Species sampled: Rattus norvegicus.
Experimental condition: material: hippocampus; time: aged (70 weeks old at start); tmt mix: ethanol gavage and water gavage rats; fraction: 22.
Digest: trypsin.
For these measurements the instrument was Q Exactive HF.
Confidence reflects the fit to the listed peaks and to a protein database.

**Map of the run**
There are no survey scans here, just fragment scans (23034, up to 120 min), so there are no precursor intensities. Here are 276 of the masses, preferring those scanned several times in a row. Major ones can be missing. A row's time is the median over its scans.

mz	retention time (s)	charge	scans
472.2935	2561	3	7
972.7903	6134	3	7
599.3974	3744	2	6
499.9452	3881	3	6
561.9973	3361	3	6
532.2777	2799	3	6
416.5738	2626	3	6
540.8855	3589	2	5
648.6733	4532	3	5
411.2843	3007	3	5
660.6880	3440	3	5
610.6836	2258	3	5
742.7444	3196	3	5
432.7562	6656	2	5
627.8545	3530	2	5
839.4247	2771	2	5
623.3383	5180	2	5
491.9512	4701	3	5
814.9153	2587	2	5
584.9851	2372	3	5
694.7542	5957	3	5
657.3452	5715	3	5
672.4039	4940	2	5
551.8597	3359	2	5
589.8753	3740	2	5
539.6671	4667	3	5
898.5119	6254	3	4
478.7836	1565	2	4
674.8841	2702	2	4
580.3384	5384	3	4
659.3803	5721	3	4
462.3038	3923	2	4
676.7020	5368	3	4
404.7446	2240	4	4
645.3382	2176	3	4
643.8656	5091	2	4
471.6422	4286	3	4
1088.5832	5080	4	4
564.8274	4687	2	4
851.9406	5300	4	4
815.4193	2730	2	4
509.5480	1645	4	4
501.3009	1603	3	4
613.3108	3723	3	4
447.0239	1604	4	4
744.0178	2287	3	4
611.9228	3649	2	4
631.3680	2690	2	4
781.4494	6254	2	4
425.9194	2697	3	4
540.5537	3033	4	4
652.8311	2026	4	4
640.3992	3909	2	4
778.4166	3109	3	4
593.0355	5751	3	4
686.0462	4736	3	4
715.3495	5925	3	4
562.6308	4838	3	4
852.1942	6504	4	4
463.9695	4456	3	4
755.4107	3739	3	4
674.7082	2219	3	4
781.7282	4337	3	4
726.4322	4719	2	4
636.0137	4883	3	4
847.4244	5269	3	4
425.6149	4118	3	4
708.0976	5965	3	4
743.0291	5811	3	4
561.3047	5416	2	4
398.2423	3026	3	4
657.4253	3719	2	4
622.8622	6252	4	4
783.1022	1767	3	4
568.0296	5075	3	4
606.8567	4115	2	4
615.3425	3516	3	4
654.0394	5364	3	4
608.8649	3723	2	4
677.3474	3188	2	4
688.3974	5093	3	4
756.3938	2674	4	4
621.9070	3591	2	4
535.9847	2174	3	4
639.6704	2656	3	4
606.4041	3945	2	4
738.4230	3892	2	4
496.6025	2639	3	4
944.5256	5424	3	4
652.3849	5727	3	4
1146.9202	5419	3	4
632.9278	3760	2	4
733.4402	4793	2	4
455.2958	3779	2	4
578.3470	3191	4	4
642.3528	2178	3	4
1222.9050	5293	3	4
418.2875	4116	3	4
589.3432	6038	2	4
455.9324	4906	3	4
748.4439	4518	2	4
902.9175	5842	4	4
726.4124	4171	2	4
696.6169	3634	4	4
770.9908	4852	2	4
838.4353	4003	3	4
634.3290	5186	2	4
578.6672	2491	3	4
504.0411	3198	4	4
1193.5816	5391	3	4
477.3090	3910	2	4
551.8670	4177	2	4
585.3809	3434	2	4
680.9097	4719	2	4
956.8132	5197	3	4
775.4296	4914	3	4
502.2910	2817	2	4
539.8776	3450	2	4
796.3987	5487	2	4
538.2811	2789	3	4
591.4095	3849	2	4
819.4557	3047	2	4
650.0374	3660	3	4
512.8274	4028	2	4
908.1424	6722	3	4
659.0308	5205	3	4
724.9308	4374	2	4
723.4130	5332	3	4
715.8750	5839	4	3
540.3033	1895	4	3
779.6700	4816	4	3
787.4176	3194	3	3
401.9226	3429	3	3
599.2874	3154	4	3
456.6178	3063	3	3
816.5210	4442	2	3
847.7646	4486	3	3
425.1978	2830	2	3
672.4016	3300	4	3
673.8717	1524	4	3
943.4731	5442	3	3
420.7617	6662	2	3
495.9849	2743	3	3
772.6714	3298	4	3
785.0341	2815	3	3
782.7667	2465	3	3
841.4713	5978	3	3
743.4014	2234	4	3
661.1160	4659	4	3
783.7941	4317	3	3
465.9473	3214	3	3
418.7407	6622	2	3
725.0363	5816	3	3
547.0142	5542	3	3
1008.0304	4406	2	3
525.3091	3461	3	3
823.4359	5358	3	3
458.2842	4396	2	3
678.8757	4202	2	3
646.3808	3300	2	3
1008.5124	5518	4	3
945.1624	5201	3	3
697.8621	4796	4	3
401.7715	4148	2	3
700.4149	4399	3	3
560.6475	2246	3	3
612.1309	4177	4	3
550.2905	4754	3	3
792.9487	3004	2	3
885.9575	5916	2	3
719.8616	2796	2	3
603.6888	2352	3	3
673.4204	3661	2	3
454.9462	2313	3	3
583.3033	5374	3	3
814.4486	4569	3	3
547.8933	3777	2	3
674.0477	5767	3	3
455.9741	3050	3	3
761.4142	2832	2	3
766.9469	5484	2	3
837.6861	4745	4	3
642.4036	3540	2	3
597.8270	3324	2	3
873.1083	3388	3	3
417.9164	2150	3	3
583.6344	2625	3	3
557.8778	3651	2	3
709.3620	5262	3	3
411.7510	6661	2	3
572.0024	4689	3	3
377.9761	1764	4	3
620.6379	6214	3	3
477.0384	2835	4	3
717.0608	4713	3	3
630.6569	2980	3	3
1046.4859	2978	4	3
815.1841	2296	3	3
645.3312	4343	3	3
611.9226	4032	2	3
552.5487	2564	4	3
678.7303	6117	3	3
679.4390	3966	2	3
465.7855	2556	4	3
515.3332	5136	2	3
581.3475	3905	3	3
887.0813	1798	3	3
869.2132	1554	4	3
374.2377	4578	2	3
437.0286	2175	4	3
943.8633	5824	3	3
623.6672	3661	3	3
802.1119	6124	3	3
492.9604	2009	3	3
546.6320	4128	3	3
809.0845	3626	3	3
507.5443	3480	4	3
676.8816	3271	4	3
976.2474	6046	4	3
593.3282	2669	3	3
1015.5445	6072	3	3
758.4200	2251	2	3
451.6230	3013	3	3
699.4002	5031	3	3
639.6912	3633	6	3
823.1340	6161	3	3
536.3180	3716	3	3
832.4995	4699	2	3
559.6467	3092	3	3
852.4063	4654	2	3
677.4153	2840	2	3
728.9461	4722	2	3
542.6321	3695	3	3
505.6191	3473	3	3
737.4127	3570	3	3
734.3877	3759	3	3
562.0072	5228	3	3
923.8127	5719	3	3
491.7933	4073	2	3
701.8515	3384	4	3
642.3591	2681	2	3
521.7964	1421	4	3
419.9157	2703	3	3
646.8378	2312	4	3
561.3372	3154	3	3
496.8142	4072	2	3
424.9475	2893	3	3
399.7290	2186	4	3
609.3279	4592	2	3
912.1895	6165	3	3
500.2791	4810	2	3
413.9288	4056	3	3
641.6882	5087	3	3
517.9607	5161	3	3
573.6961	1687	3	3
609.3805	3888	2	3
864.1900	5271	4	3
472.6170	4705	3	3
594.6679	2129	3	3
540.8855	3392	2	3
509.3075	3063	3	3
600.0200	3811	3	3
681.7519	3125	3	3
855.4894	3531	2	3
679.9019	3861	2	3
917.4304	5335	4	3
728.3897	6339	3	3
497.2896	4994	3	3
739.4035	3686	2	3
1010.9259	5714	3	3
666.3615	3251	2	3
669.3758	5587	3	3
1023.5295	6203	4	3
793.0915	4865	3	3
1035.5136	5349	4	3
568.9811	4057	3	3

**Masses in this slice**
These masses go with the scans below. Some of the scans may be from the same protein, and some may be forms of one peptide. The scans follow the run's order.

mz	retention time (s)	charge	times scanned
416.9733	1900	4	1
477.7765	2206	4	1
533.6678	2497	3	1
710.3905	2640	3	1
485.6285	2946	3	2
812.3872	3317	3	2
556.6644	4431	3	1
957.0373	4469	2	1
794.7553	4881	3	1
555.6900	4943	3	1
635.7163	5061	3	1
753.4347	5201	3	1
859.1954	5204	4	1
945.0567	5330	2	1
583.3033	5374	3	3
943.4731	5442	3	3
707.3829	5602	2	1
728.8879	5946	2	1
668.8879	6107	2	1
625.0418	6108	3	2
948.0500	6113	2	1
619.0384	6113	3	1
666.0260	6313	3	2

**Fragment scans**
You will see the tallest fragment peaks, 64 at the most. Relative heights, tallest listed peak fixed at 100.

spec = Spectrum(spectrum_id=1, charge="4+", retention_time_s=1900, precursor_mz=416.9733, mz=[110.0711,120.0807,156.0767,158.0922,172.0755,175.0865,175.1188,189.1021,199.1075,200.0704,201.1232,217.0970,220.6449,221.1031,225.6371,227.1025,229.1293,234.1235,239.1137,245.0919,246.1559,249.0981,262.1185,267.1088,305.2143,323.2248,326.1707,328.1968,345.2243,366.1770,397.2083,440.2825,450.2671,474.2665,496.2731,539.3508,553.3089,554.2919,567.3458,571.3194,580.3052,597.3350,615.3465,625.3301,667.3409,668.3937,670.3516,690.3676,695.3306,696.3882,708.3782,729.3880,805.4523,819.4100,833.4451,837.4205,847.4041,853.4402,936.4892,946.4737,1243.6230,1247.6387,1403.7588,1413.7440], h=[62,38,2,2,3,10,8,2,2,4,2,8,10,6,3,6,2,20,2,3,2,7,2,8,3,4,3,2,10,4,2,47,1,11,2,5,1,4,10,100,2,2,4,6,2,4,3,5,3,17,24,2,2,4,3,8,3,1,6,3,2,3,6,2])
Proposed sequence: [TMTpro]-NFYVEHPEVAR, 99%
Source protein: RNA helicase (Ddx17, A6HSS3)
Explained peaks: 110.0711 immonium H | 120.0807 immonium F | 158.0922 y1-NH3 | 175.1188 y1 | 199.1075 int(PE-CO) | 227.1025 int(PE) | 229.1293 y2-NH3 | 239.1137 int(EH-CO) | 246.1559 y2 | 249.0981 int(EH-H2O) | 267.1088 int(EH) | 305.2143 tag ion | 326.1707 int(PEV) | 328.1968 y3-NH3 | 345.2243 y3 | 366.1770 int(VEH) | 397.2083 int(PEVA) | 474.2665 y4 | 553.3089 y5-H2O | 554.2919 y5-NH3 | 571.3194 y5 | 690.3676 y6-H2O | 708.3782 y6 | 729.3880 b3 | 819.4100 y7-H2O | 837.4205 y7 | 936.4892 y8

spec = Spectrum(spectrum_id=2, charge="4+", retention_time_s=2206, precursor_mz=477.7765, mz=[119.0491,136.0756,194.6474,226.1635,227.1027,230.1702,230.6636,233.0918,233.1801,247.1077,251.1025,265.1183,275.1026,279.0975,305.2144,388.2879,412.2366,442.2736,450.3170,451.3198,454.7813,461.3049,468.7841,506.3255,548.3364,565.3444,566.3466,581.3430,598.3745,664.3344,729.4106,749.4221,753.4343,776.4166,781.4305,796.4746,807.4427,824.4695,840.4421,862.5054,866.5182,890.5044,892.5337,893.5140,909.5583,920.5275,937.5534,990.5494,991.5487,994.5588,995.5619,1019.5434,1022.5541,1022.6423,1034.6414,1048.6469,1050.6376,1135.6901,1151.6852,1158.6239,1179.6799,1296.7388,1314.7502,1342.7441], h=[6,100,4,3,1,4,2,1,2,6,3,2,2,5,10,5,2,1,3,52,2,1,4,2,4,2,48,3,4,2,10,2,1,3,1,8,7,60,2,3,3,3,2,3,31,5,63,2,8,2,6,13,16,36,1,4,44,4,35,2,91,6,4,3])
Proposed sequence: [TMTpro]-HRPELIEYDK[TMTpro], 99%
Source protein: Alpha-actinin-4 (Actn4, Q9QXQ0)
Explained peaks: 136.0756 immonium Y | 226.1635 y1++ | 227.1027 int(PE) | 251.1025 int(YD-CO) | 279.0975 int(YD) | 305.2144 tag ion | 442.2736 b1 | 451.3198 y1 | 548.3364 y2-H2O | 566.3466 y2 | 581.3430 b2-NH3 | 598.3745 b2 | 729.4106 y3 | 796.4746 a4 | 807.4427 b4-NH3 | 824.4695 b4 | 840.4421 y4-H2O | 909.5583 a5 | 920.5275 b5-NH3 | 937.5534 b5 | 1022.6423 a6 | 1050.6376 b6 | 1151.6852 a7 | 1179.6799 b7 | 1314.7502 a8 | 1342.7441 b8

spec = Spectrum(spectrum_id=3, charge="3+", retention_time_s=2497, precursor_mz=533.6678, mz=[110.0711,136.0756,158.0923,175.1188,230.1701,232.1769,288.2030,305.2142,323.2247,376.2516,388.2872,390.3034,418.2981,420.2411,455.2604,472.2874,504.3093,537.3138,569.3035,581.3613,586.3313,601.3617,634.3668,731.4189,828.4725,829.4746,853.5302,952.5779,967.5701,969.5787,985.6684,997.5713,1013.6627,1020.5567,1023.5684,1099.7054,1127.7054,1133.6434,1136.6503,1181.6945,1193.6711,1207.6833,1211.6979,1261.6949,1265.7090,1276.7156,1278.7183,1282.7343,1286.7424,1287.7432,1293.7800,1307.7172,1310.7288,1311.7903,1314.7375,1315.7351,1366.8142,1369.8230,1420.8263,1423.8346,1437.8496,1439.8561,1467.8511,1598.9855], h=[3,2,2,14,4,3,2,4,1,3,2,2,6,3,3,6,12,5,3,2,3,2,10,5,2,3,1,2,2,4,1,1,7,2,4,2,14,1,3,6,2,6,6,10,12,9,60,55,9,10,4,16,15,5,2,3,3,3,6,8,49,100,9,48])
Proposed sequence: [TMTpro]-IYK[TMTpro]NPSLR, 90%
Source protein: Adenylyl cyclase-associated protein 2 (Cap2, P52481)
Explained peaks: 136.0756 immonium Y | 158.0923 y1-NH3 | 175.1188 y1 | 288.2030 y2 | 305.2142 tag ion | 390.3034 a1 | 418.2981 b1 | 455.2604 y4-NH3 | 472.2874 y4 | 569.3035 y5-NH3 | 581.3613 b2 | 586.3313 y5 | 985.6684 a3 | 1013.6627 b3 | 1099.7054 a4 | 1127.7054 b4 | 1181.6945 y7 | 1293.7800 b6-H2O | 1311.7903 b6 | 1598.9855 parent

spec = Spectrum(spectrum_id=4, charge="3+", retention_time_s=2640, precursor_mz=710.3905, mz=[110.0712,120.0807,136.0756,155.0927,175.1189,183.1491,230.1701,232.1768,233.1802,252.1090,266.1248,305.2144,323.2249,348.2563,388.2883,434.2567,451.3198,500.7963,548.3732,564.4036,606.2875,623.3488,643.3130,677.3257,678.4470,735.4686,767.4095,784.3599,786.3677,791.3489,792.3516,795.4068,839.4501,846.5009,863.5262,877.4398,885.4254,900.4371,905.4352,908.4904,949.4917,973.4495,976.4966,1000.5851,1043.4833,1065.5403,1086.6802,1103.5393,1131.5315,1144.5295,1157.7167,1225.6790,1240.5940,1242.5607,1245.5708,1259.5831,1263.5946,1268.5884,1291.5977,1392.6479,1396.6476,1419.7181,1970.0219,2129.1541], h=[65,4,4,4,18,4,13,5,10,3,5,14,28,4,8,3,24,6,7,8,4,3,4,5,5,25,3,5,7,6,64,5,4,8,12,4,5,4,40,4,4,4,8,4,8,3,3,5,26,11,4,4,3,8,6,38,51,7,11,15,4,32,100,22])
Proposed sequence: [TMTpro]-K[TMTpro]TFTAWC[Carbamidomethyl]NSHLR, 99%
Source protein: Alpha-actinin-4 (Actn4, Q9QXQ0) (or a close relative)
Explained peaks: 110.0712 immonium H | 120.0807 immonium F | 175.1189 y1 | 305.2144 tag ion | 786.3677 y6 | 1043.4833 y8 | 1086.6802 b4 | 1144.5295 y9 | 1157.7167 b5 | 1291.5977 y10 | 1392.6479 y11 | 2129.1541 parent

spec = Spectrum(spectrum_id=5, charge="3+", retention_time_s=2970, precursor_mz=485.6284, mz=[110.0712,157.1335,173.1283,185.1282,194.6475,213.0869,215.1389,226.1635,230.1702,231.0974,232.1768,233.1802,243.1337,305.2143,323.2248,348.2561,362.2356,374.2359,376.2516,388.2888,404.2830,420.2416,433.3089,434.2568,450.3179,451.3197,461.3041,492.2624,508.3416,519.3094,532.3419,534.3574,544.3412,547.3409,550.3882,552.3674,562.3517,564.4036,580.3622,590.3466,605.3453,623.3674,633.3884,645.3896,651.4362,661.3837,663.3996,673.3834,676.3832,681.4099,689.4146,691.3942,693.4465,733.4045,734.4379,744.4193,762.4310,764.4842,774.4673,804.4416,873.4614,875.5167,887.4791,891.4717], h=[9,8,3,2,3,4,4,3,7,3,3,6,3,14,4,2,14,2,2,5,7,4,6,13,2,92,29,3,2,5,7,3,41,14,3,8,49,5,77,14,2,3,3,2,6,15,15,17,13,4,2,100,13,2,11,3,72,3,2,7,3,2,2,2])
Proposed sequence: [TMTpro]-GVTEAIEK[TMTpro], 99%
Source protein: Cytoplasmic linker associated protein 1 (Clasp1, F1LNQ9)
Explained peaks: 157.1335 int(AI-CO) | 185.1282 int(AI) | 213.0869 int(TE-H2O) | 215.1389 int(IE-CO) | 226.1635 y1++ | 231.0974 int(TE) | 243.1337 int(IE) | 305.2143 tag ion | 362.2356 b1 | 374.2359 y4-NH3++ | 433.3089 a2 | 451.3197 y1 | 461.3041 b2 | 534.3574 a3 | 544.3412 b3-H2O | 562.3517 b3 | 580.3622 y2 | 663.3996 a4 | 673.3834 b4-H2O | 691.3942 b4 | 693.4465 y3 | 734.4379 a5 | 744.4193 b5-H2O | 762.4310 b5 | 764.4842 y4 | 875.5167 b6

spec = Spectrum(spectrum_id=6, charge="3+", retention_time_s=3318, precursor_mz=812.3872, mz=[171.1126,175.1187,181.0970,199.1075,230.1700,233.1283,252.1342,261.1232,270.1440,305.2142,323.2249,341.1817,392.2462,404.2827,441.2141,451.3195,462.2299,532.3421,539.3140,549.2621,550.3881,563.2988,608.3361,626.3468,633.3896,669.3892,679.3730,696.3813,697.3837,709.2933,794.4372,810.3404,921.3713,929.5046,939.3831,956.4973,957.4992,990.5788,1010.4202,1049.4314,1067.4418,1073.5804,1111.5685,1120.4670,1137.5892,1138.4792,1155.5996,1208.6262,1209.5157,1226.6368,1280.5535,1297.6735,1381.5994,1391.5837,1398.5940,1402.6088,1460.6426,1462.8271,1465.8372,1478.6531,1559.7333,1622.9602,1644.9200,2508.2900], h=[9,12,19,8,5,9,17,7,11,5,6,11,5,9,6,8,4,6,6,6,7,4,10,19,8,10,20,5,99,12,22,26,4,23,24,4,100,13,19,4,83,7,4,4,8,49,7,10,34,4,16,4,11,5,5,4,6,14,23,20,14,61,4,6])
Proposed sequence: [TMTpro]-SFSAPYPTAAAGAETC[Carbamidomethyl]SSAER, 99%
Source protein: Dishevelled-binding antagonist of beta-catenin 3 (Dact3, M0R4J7)
Explained peaks: 171.1126 int(PT-CO) | 175.1187 y1 | 181.0970 int(PT-H2O) | 199.1075 int(PT) | 233.1283 int(PY-CO) | 252.1342 int(PTA-H2O) | 261.1232 int(PY) | 270.1440 int(PTA) | 305.2142 tag ion | 341.1817 int(PTAA) | 392.2462 b1 | 462.2299 y4 | 539.3140 b2 | 549.2621 y5 | 608.3361 b3-H2O | 626.3468 b3 | 669.3892 a4 | 679.3730 b4-H2O | 697.3837 b4 | 709.2933 y6 | 794.4372 b5 | 810.3404 y7 | 921.3713 y8-H2O | 929.5046 a6 | 939.3831 y8 | 957.4992 b6 | 1010.4202 y9 | 1049.4314 y10-H2O | 1067.4418 y10 | 1120.4670 y11-H2O | 1137.5892 b8-H2O | 1138.4792 y11 | 1155.5996 b8 | 1208.6262 b9-H2O | 1209.5157 y12 | 1226.6368 b9 | 1280.5535 y13 | 1297.6735 b10 | 1381.5994 y14 | 1460.6426 y15-H2O | 1478.6531 y15

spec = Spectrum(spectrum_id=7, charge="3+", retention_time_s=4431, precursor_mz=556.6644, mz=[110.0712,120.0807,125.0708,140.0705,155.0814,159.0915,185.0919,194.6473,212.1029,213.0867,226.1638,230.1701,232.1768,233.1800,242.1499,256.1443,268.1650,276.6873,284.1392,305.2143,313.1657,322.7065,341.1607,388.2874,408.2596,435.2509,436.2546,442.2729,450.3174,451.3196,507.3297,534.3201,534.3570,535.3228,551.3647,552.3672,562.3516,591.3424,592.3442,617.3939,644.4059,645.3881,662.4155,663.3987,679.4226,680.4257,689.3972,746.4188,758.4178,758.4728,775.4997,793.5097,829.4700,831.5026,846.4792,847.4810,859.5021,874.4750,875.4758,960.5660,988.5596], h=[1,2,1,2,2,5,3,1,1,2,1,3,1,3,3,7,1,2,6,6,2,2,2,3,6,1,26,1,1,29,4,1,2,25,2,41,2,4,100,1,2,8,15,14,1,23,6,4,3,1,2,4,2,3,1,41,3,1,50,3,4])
Proposed sequence: [TMTpro]-MVGPWIQTK[TMTpro], 99%
Source protein: Alpha-actinin-4 (Actn4, Q9QXQ0)
Explained peaks: 155.0814 int(GP) | 159.0915 immonium W | 226.1638 y1++ | 242.1499 int(IQ) | 256.1443 int(PW-CO) | 276.6873 y2++ | 284.1392 int(PW) | 305.2143 tag ion | 341.1607 int(GPW) | 408.2596 a1 | 436.2546 b1 | 451.3196 y1 | 507.3297 a2 | 534.3570 y2-H2O | 535.3228 b2 | 552.3672 y2 | 592.3442 b3 | 662.4155 y3-H2O | 663.3987 y3-NH3 | 680.4257 y3 | 689.3972 b4 | 775.4997 y4-H2O | 793.5097 y4 | 847.4810 a5 | 875.4758 b5 | 960.5660 a6 | 988.5596 b6

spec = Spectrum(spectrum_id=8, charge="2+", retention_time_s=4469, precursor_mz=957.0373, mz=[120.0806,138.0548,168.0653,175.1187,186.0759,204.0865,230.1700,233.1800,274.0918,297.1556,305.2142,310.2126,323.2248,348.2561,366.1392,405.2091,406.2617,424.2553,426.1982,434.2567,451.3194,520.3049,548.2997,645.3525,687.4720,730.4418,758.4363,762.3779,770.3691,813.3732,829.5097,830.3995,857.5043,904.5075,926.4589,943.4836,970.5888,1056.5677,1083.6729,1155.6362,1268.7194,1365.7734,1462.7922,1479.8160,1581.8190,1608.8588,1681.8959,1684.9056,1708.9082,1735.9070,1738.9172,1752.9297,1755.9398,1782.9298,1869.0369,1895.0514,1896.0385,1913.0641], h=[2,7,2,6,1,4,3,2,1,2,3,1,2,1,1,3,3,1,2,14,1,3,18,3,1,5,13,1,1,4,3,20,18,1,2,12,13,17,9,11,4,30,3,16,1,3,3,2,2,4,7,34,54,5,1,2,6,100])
Proposed sequence: [TMTpro]-ENPLVILPAQETER, 99%
Source protein: Synembryn (Ric8a, A0A1L1WKK3)
Explained peaks: 175.1187 y1 | 297.1556 int(PAQ) | 305.2142 tag ion | 310.2126 int(PLV) | 405.2091 y3 | 406.2617 a1 | 424.2553 int(NPLV) | 426.1982 int(PAQE) | 434.2567 b1 | 520.3049 a2 | 548.2997 b2 | 645.3525 b3 | 730.4418 a4 | 758.4363 b4 | 813.3732 y7-NH3 | 829.5097 a5 | 830.3995 y7 | 857.5043 b5 | 926.4589 y8-NH3 | 943.4836 y8 | 970.5888 b6 | 1056.5677 y9 | 1083.6729 b7 | 1155.6362 y10 | 1268.7194 y11 | 1365.7734 y12 | 1462.7922 y13-NH3 | 1479.8160 y13 | 1913.0641 parent

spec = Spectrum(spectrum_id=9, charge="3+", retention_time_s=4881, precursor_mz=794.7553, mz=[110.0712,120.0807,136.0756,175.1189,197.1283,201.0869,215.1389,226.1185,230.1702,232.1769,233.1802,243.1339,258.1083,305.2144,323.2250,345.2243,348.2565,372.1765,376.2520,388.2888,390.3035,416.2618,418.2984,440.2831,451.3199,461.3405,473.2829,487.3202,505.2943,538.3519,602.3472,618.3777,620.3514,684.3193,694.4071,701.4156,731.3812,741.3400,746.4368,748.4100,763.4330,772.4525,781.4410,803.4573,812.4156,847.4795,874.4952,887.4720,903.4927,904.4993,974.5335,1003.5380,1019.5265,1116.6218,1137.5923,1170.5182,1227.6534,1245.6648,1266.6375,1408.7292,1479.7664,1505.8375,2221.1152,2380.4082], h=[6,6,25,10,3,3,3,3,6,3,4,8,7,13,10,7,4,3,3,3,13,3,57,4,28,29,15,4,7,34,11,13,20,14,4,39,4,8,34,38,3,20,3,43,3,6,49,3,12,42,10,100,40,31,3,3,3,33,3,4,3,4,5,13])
Proposed sequence: [TMTpro]-AELQGAEIEYAMAYSK[TMTpro], 99%
Source protein: Myeloid-derived growth factor (Mydgf, A0A8I5ZTQ0)
Explained peaks: 136.0756 immonium Y | 201.0869 int(AE) | 215.1389 int(EL-CO) | 243.1339 int(EL) | 258.1083 int(GAE) | 305.2144 tag ion | 348.2565 a1 | 372.1765 int(EIE) | 376.2520 b1 | 451.3199 y1 | 505.2943 b2 | 538.3519 y2 | 618.3777 b3 | 701.4156 y3 | 746.4368 b4 | 772.4525 y4 | 803.4573 b5 | 874.4952 b6 | 903.4927 y5 | 974.5335 y6 | 1003.5380 b7 | 1116.6218 b8 | 1137.5923 y7 | 1227.6534 b9-H2O | 1245.6648 b9 | 1266.6375 y8 | 1408.7292 b10 | 1479.7664 b11

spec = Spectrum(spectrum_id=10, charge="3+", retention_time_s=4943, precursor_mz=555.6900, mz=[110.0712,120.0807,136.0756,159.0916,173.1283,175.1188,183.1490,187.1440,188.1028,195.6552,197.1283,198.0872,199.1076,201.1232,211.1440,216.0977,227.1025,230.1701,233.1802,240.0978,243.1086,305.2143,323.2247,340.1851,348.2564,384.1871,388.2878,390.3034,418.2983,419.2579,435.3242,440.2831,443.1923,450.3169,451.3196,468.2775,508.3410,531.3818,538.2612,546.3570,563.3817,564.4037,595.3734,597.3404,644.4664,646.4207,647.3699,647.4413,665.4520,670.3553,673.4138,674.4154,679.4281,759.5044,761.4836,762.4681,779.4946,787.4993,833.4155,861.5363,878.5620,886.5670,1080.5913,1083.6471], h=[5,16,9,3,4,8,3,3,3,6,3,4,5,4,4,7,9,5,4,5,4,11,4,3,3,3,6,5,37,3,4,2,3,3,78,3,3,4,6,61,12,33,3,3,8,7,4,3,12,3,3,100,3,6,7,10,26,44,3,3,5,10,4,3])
Proposed sequence: [TMTpro]-IQQLVNTLK[TMTpro], 99%
Source protein: Disco-interacting protein 2 homolog C (Dip2c, D3ZZB0)
Explained peaks: 188.1028 int(NT-CO) | 198.0872 int(NT-H2O) | 216.0977 int(NT) | 305.2143 tag ion | 390.3034 a1 | 418.2983 b1 | 451.3196 y1 | 546.3570 b2 | 564.4037 y2 | 646.4207 a3 | 647.4413 y3-H2O | 665.4520 y3 | 674.4154 b3 | 759.5044 a4 | 761.4836 y4-H2O | 762.4681 y4-NH3 | 779.4946 y4 | 787.4993 b4 | 861.5363 y5-NH3 | 878.5620 y5 | 886.5670 b5 | 1083.6471 b7-H2O

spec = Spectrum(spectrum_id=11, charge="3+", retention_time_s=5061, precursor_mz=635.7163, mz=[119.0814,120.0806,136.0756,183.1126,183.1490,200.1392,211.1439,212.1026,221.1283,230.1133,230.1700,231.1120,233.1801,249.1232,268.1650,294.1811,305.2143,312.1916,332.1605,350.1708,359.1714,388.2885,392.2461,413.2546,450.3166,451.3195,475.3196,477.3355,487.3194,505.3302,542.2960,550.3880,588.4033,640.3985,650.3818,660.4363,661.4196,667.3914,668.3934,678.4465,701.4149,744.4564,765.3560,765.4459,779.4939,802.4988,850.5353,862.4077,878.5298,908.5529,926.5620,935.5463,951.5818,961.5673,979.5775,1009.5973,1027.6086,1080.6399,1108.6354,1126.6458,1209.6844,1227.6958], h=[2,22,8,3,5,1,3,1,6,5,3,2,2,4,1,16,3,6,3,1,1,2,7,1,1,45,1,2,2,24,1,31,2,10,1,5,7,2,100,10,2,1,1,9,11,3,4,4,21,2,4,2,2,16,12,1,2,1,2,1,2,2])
Proposed sequence: [TMTpro]-SLYPLTFTQVK[TMTpro], 99%
Source protein: Beta-galactosidase (Glb1, A6I3N5)
Explained peaks: 120.0806 immonium F | 136.0756 immonium Y | 183.1490 int(PL-CO) | 211.1439 int(PL) | 212.1026 int(TQ-H2O) | 221.1283 int(TF-CO) | 230.1133 int(TQ) | 231.1120 int(TF-H2O) | 249.1232 int(TF) | 294.1811 int(PLT-H2O) | 305.2143 tag ion | 312.1916 int(PLT) | 332.1605 int(TFT-H2O) | 350.1708 int(TFT) | 392.2461 b1 | 413.2546 y8+++ | 451.3195 y1 | 477.3355 a2 | 487.3194 b2-H2O | 505.3302 b2 | 550.3880 y2 | 640.3985 a3 | 650.3818 b3-H2O | 660.4363 y3-H2O | 661.4196 y3-NH3 | 668.3934 b3 | 678.4465 y3 | 765.4459 b4 | 779.4939 y4 | 850.5353 a5 | 878.5298 b5 | 908.5529 y5-H2O | 926.5620 y5 | 951.5818 a6 | 961.5673 b6-H2O | 979.5775 b6 | 1009.5973 y6-H2O | 1027.6086 y6 | 1108.6354 b7-H2O | 1126.6458 b7 | 1209.6844 b8-H2O | 1227.6958 b8

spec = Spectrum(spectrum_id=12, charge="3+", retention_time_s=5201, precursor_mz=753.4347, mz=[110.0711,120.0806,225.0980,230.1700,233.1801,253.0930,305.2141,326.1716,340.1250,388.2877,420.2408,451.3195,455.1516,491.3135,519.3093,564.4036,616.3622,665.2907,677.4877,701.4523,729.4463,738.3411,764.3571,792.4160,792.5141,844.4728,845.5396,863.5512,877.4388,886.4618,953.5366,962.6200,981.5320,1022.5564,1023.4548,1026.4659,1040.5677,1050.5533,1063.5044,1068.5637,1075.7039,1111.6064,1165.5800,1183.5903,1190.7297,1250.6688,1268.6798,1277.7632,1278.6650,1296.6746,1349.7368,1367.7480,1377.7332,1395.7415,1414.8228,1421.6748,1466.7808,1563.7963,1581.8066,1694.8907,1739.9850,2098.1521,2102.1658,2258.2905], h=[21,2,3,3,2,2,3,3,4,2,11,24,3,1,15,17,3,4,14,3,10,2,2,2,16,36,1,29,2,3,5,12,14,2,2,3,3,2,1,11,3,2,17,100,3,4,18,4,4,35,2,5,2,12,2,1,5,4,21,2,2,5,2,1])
Proposed sequence: [TMTpro]-DVPIDHSDLVADLLK[TMTpro], 99%
Source protein: Cytoplasmic linker associated protein 1 (Clasp1, F1LNQ9)
Explained peaks: 110.0711 immonium H | 225.0980 int(HS) | 253.0930 int(DH) | 305.2141 tag ion | 326.1716 int(PID) | 340.1250 int(DHS) | 420.2408 b1 | 451.3195 y1 | 455.1516 int(DHSD) | 491.3135 a2 | 519.3093 b2 | 564.4036 y2 | 616.3622 b3 | 665.2907 int(PIDHSD) | 677.4877 y3 | 701.4523 a4 | 729.4463 b4 | 792.5141 y4 | 844.4728 b5 | 845.5396 y5-H2O | 863.5512 y5 | 953.5366 a6 | 962.6200 y6 | 981.5320 b6 | 1040.5677 a7 | 1050.5533 b7-H2O | 1068.5637 b7 | 1075.7039 y7 | 1165.5800 b8-H2O | 1183.5903 b8 | 1190.7297 y8 | 1268.6798 a9 | 1277.7632 y9 | 1278.6650 b9-H2O | 1296.6746 b9 | 1367.7480 a10 | 1377.7332 b10-H2O | 1395.7415 b10 | 1414.8228 y10 | 1466.7808 b11 | 1563.7963 b12-H2O | 1581.8066 b12 | 1694.8907 b13 | 1739.9850 y13 | 2258.2905 parent

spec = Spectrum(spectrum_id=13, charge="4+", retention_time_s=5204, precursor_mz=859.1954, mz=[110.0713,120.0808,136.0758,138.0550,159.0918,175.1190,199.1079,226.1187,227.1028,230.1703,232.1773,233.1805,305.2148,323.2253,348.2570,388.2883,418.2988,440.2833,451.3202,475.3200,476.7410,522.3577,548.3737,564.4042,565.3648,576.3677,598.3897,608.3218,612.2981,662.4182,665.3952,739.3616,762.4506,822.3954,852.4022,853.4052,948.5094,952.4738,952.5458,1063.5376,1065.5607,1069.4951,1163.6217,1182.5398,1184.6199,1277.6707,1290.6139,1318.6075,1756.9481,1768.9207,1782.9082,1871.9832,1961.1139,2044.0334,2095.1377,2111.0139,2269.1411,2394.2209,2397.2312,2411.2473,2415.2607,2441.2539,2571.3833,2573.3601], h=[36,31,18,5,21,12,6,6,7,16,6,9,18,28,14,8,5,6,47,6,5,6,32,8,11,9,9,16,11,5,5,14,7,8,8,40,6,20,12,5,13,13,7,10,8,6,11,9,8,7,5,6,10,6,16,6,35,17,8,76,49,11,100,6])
Proposed sequence: [TMTpro]-SSEMNVLVPQGDDYREFPIPEQFK[TMTpro], 90%
Source protein: Adenylyl cyclase-associated protein 2 (Cap2, P52481)
Explained peaks: 120.0808 immonium F | 136.0758 immonium Y | 305.2148 tag ion | 451.3202 y1 | 598.3897 y2 | 608.3218 b3 | 739.3616 b4 | 853.4052 b5 | 952.4738 b6 | 952.5458 y5 | 1065.5607 b7

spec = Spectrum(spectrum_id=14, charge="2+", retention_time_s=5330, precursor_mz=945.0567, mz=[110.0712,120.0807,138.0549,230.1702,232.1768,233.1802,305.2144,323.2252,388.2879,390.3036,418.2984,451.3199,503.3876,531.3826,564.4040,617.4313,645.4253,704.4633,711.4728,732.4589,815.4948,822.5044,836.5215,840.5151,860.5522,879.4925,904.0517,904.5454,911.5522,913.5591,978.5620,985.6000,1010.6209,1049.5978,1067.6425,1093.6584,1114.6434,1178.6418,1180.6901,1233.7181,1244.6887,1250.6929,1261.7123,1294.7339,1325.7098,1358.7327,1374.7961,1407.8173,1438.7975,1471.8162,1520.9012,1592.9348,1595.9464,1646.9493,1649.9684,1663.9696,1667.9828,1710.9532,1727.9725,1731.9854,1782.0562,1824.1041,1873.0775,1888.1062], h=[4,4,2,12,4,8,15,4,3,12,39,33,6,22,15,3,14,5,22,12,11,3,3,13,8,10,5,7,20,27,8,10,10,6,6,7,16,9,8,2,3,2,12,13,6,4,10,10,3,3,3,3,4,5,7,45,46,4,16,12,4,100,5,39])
Proposed sequence: [TMTpro]-LINSM[Oxidation]VAEFLK[TMTpro], 99%
Source protein: Adenylyl cyclase-associated protein 2 (Cap2, P52481)
Explained peaks: 120.0807 immonium F | 305.2144 tag ion | 390.3036 a1 | 418.2984 b1 | 451.3199 y1 | 503.3876 a2 | 531.3826 b2 | 564.4040 y2 | 617.4313 a3 | 645.4253 b3 | 704.4633 a4 | 711.4728 y3 | 732.4589 b4 | 815.4948 b5-CH4SO | 822.5044 y4-H2O | 840.5151 y4 | 879.4925 b5 | 911.5522 y5 | 978.5620 b6 | 985.6000 b7-CH4SO | 1010.6209 y6 | 1049.5978 b7 | 1093.6584 y7-CH4SO | 1114.6434 b8-CH4SO | 1178.6418 b8 | 1180.6901 y8-CH4SO | 1244.6887 y8 | 1261.7123 b9-CH4SO | 1294.7339 y9-CH4SO | 1325.7098 b9 | 1358.7327 y9 | 1374.7961 b10-CH4SO | 1407.8173 y10-CH4SO | 1438.7975 b10 | 1471.8162 y10

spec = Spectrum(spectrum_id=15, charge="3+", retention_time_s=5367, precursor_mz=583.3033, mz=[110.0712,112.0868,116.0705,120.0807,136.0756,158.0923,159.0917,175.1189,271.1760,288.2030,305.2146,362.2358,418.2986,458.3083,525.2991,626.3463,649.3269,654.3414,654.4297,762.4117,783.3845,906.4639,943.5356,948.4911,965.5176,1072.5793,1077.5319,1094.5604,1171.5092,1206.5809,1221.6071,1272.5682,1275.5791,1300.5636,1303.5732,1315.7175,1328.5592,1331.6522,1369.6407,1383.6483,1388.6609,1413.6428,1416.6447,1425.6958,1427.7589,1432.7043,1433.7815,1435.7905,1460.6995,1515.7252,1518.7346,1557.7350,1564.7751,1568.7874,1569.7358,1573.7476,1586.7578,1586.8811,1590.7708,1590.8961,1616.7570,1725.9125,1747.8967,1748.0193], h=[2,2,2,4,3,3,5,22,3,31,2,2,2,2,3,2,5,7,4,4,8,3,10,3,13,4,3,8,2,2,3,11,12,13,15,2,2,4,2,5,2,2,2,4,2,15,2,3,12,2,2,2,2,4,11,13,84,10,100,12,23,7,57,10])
Proposed sequence: [TMTpro]-GYEEWLLNEIR and a sodium ion in place of a proton (+21.982 Da), position not fixed by the fragments, 90%
Source protein: Alpha-actinin-4 (Actn4, Q9QXQ0) (or a close relative)
Explained peaks: 112.0868 immonium R-NH3 | 136.0756 immonium Y | 158.0923 y1-NH3 | 159.0917 immonium W | 175.1189 y1 | 271.1760 y2-NH3 | 288.2030 y2 | 305.2146 tag ion | 362.2358 b1 | 525.2991 b2 | 626.3463 a3 | 654.3414 b3 | 943.5356 y7 | 1077.5319 y8-NH3 | 1094.5604 y8 | 1206.5809 y9-NH3 | 1331.6522 b8 | 1369.6407 y10-NH3 | 1432.7043 a9 | 1460.6995 b9 | 1747.8967 parent

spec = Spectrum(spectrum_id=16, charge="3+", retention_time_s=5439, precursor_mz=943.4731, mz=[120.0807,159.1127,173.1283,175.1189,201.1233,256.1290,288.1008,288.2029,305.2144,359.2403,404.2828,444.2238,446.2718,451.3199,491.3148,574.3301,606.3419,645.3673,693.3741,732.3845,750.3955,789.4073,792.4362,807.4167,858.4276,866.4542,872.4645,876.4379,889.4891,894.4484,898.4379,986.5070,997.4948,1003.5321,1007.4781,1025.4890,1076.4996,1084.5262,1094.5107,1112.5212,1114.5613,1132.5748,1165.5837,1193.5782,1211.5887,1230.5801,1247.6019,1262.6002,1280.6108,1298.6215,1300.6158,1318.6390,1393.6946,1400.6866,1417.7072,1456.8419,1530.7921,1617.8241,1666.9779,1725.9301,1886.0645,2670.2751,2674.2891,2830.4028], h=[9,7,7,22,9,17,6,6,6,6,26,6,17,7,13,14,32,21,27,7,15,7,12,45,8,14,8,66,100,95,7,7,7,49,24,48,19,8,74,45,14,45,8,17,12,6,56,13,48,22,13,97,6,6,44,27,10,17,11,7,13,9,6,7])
Proposed sequence: unassigned

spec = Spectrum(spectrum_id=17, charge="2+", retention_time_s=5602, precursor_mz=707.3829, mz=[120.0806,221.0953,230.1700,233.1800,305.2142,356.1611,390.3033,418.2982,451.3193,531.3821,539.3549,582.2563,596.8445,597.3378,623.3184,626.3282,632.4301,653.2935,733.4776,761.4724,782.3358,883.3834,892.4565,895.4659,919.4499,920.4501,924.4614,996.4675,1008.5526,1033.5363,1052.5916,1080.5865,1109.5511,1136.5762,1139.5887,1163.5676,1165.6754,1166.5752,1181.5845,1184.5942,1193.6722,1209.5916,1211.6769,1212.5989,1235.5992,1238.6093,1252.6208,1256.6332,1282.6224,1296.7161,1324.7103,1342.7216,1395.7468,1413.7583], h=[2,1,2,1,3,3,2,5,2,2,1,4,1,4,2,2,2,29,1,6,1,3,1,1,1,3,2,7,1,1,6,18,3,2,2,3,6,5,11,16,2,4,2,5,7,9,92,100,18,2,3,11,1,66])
Proposed sequence: [TMTpro]-LITEPAEIMA plus a sodium ion in place of a proton (+21.982 Da), site not determined, 90%
Source protein: Adenylyl cyclase-associated protein 2 (Cap2, P52481)
Explained peaks: 221.0953 y2 | 305.2142 tag ion | 390.3033 a1 | 418.2982 b1 | 531.3821 b2 | 632.4301 b3 | 653.2935 y6 | 733.4776 a4 | 761.4724 b4 | 782.3358 y7 | 883.3834 y8 | 996.4675 y9 | 1052.5916 a7 | 1080.5865 b7 | 1165.6754 a8 | 1193.6722 b8 | 1296.7161 a9 | 1324.7103 b9 | 1413.7583 parent

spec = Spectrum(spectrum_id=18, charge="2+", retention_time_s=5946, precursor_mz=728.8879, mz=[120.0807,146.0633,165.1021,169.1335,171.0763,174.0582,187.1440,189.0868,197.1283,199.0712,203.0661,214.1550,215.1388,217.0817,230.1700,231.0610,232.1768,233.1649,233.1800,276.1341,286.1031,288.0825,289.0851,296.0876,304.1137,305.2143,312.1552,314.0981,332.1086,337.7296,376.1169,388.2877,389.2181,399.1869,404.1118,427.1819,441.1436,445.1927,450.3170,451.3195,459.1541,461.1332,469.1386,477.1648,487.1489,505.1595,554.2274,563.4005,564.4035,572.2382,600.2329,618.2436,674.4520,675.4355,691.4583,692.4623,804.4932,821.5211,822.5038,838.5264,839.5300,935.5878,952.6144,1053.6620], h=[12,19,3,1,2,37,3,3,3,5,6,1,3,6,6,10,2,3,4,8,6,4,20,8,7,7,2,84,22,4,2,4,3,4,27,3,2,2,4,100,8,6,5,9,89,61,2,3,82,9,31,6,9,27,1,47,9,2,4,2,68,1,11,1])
Proposed sequence: [Acetyl]-MDDTLFQLK[TMTpro], 99%
Source protein: Procollagen (Type III) N-endopeptidase (Predicted), isoform CRA_b (Pcoln3_predicted, A6IZW3)
Explained peaks: 120.0807 immonium F | 146.0633 a1 | 174.0582 b1 | 187.1440 int(TL-CO) | 189.0868 int(DT-CO) | 197.1283 int(TL-H2O) | 199.0712 int(DT-H2O) | 203.0661 int(DD-CO) | 215.1388 int(TL) | 217.0817 int(DT) | 231.0610 int(DD) | 276.1341 int(FQ) | 289.0851 b2 | 305.2143 tag ion | 314.0981 int(DDT-H2O) | 332.1086 int(DDT) | 376.1169 a3 | 389.2181 int(LFQ) | 404.1118 b3 | 445.1927 int(DDTL) | 451.3195 y1 | 477.1648 a4 | 487.1489 b4-H2O | 505.1595 b4 | 564.4035 y2 | 600.2329 b5-H2O | 618.2436 b5 | 674.4520 y3-H2O | 675.4355 y3-NH3 | 692.4623 y3 | 821.5211 y4-H2O | 822.5038 y4-NH3 | 839.5300 y4 | 935.5878 y5-NH3 | 952.6144 y5 | 1053.6620 y6

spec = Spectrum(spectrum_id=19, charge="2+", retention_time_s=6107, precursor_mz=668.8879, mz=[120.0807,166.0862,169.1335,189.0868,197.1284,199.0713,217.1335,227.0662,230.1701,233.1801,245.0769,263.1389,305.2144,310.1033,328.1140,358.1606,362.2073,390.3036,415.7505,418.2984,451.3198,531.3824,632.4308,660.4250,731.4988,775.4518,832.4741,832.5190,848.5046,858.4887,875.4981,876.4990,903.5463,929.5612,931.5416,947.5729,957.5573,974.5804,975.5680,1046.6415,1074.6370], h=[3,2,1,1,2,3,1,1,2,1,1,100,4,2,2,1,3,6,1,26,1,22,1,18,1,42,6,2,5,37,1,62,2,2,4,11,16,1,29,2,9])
Proposed sequence: [TMTpro]-IIEDTVVPF, 99%
Source protein: LIM and calponin homology domains 1 (Limch1, A0A8I5XVC5)
Explained peaks: 120.0807 immonium F | 166.0862 y1 | 169.1335 int(VP-CO) | 197.1284 int(VP) | 227.0662 int(ED-H2O) | 245.0769 int(ED) | 263.1389 y2 | 305.2144 tag ion | 358.1606 int(IED) | 362.2073 y3 | 390.3036 a1 | 418.2984 b1 | 531.3824 b2 | 632.4308 a3 | 660.4250 b3 | 775.4518 b4 | 848.5046 a5 | 858.4887 b5-H2O | 876.4990 b5 | 947.5729 a6 | 957.5573 b6-H2O | 975.5680 b6 | 1046.6415 a7 | 1074.6370 b7

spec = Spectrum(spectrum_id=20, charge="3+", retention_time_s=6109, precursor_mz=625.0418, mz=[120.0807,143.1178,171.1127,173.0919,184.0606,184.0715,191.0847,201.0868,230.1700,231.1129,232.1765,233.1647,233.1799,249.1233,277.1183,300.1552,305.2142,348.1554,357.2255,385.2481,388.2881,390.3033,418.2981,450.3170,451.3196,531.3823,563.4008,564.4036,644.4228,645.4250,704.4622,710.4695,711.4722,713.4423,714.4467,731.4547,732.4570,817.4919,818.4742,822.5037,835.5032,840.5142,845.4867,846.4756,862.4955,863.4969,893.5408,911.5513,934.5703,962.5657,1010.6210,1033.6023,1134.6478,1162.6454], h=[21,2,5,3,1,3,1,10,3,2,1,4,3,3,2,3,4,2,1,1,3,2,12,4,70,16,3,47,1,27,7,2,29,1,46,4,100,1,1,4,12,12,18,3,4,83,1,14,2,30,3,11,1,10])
Relative to scan 14, the neutral mass is about 16.00 Da lighter. Shared peaks include scan 14's b3, b4, y1, y2, y3, y4, y5 and y6. Shifted by that mass: scan 14's b5 to 863.4969, b6 to 962.5657, b7 to 1033.6023, b8 to 1162.6454.
Proposed sequence: [TMTpro]-LINSMVAEFLK[TMTpro], 99%
Source protein: Adenylyl cyclase-associated protein 2 (Cap2, P52481)
Explained peaks: 120.0807 immonium F | 143.1178 int(VA-CO) | 171.1127 int(VA) | 173.0919 int(AE-CO) | 201.0868 int(AE) | 249.1233 int(EF-CO) | 277.1183 int(EF) | 300.1552 int(VAE) | 305.2142 tag ion | 348.1554 int(AEF) | 390.3033 a1 | 418.2981 b1 | 451.3196 y1 | 531.3823 b2 | 564.4036 y2 | 645.4250 b3 | 704.4622 a4 | 711.4722 y3 | 714.4467 b4-H2O | 732.4570 b4 | 822.5037 y4-H2O | 835.5032 a5 | 840.5142 y4 | 845.4867 b5-H2O | 846.4756 b5-NH3 | 863.4969 b5 | 893.5408 y5-H2O | 911.5513 y5 | 934.5703 a6 | 962.5657 b6 | 1010.6210 y6 | 1033.6023 b7 | 1134.6478 a8 | 1162.6454 b8

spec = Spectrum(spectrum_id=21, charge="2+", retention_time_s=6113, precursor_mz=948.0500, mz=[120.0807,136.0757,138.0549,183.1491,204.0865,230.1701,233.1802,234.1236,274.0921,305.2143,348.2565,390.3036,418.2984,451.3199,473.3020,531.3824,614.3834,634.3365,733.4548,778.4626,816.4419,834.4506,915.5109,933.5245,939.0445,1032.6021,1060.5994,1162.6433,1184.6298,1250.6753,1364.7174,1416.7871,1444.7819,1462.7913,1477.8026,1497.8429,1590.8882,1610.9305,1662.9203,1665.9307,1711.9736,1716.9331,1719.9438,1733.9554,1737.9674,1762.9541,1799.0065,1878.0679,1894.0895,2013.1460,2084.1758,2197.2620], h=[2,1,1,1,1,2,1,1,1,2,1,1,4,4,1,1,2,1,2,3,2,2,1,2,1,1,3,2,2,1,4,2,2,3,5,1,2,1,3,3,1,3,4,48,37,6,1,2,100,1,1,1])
Proposed sequence: [TMTpro]-LINSMVAEFLK[TMTpro] plus a sodium ion in place of a proton (+21.982 Da), site not determined, 40%
Source protein: Adenylyl cyclase-associated protein 2 (Cap2, P52481), if the peptide is right
Explained peaks: 120.0807 immonium F | 305.2143 tag ion | 390.3036 a1 | 418.2984 b1 | 451.3199 y1 | 531.3824 b2 | 939.0445 parent-H2O++ | 1032.6021 y6 | 1184.6298 b8 | 1250.6753 y8 | 1364.7174 y9 | 1416.7871 a10 | 1444.7819 b10 | 1477.8026 y10

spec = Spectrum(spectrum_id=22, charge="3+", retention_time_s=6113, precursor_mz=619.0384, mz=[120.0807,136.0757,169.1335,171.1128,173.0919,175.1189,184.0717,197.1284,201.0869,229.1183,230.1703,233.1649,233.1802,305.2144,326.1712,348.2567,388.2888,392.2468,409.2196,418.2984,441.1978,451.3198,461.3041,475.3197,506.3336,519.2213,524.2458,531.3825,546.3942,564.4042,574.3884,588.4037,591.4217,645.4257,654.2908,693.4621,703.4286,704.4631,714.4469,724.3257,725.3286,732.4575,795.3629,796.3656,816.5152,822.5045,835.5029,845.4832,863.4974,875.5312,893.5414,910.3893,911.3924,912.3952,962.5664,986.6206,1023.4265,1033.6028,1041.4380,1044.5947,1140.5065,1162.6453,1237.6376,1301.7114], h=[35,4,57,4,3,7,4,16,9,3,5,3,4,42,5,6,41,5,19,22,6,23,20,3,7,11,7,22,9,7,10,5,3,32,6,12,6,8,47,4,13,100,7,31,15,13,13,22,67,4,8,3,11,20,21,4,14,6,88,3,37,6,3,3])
Proposed sequence: none found

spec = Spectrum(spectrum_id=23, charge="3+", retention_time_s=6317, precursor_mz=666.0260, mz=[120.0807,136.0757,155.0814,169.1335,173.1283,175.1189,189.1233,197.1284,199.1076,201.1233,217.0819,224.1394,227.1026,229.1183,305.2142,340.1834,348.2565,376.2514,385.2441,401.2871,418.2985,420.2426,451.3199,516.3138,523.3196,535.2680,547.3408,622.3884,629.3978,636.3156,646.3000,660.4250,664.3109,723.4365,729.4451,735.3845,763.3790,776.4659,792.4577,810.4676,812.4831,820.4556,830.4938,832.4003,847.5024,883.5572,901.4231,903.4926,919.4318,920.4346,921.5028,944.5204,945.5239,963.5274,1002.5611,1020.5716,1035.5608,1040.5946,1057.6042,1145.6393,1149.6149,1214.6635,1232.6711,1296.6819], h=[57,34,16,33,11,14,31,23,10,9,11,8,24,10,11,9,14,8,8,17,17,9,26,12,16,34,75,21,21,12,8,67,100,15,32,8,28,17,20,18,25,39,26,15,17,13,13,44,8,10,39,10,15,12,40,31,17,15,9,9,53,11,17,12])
Proposed sequence: [TMTpro]-LELC[Carbamidomethyl]TVEFVDTPVIG, 99%
Source protein: Beta-galactosidase (Glb1, A6I3N5)
Explained peaks: 120.0807 immonium F | 189.1233 y2 | 305.2142 tag ion | 385.2441 y4 | 418.2985 b1 | 547.3408 b2 | 660.4250 b3 | 792.4577 a4 | 820.4556 b4 | 903.4926 b5-H2O | 921.5028 b5 | 1002.5611 b6-H2O | 1020.5716 b6 | 1149.6149 b7 | 1296.6819 b8

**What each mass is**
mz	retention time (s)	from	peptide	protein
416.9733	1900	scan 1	[TMTpro]-NFYVEHPEVAR	Ddx17
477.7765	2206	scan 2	[TMTpro]-HRPELIEYDK[TMTpro]	Actn4
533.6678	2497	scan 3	[TMTpro]-IYK[TMTpro]NPSLR	Cap2
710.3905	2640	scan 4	[TMTpro]-K[TMTpro]TFTAWC[Carbamidomethyl]NSHLR	Actn4 (or a close relative)
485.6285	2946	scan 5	[TMTpro]-GVTEAIEK[TMTpro]	Clasp1
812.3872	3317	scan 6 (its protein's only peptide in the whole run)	[TMTpro]-SFSAPYPTAAAGAETC[Carbamidomethyl]SSAER	Dact3 (rests on one peptide)
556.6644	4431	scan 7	[TMTpro]-MVGPWIQTK[TMTpro]	Actn4
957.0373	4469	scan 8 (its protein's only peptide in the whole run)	[TMTpro]-ENPLVILPAQETER	Ric8a (rests on one peptide)
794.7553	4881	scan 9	[TMTpro]-AELQGAEIEYAMAYSK[TMTpro]	Mydgf
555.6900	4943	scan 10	[TMTpro]-IQQLVNTLK[TMTpro]	Dip2c
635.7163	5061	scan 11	[TMTpro]-SLYPLTFTQVK[TMTpro]	Glb1
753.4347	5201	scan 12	[TMTpro]-DVPIDHSDLVADLLK[TMTpro]	Clasp1
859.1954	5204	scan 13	[TMTpro]-SSEMNVLVPQGDDYREFPIPEQFK[TMTpro]	Cap2
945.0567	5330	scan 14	[TMTpro]-LINSM[Oxidation]VAEFLK[TMTpro]	Cap2
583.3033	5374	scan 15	[TMTpro]-GYEEWLLNEIR with a sodium ion in place of a proton (+21.982 Da) (unlocalised)	Actn4 (or a close relative)
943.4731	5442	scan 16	unassigned	-
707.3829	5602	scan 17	[TMTpro]-LITEPAEIMA with a sodium ion in place of a proton (+21.982 Da) (unlocalised)	Cap2
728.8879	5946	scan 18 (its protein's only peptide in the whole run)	[Acetyl]-MDDTLFQLK[TMTpro]	Procollagen (Type III) N-endopeptidase (Predicted), isoform CRA_b (A6IZW3) (rests on one peptide)
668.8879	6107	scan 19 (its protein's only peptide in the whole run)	[TMTpro]-IIEDTVVPF	Limch1 (rests on one peptide)
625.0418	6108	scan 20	[TMTpro]-LINSMVAEFLK[TMTpro]	Cap2
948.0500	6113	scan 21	[TMTpro]-LINSMVAEFLK[TMTpro], carrying a sodium ion in place of a proton (+21.982 Da) at an undetermined site (only a guess)	Cap2, if the peptide is right
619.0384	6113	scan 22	unassigned	-
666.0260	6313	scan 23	[TMTpro]-LELC[Carbamidomethyl]TVEFVDTPVIG	Glb1

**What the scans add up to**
- Scans 2, 4, 7 and 15: 4 peptides of Alpha-actinin-4 (Actn4, Q9QXQ0). These scans cover residues 54-65, 205-214, 396-406 and 660-668 of its 911 residues. 2 of the peptides could also come from a close relative.
- Scans 3, 13, 14, 17 and 20: 4 peptides of Adenylyl cyclase-associated protein 2 (Cap2, P52481). These scans cover residues 53-63, 287-294, 437-460 and 468-477 of its 477 residues. Scan 21 may belong here too.
- Scans 5 and 12: 2 peptides of Cytoplasmic linker associated protein 1 (Clasp1, F1LNQ9). These scans cover residues 1224-1231 and 1335-1349 of its 1578 residues.
- Scans 11 and 23: 2 peptides of Beta-galactosidase (Glb1, A6I3N5). These scans cover residues 401-411 and 633-647 of its 647 residues.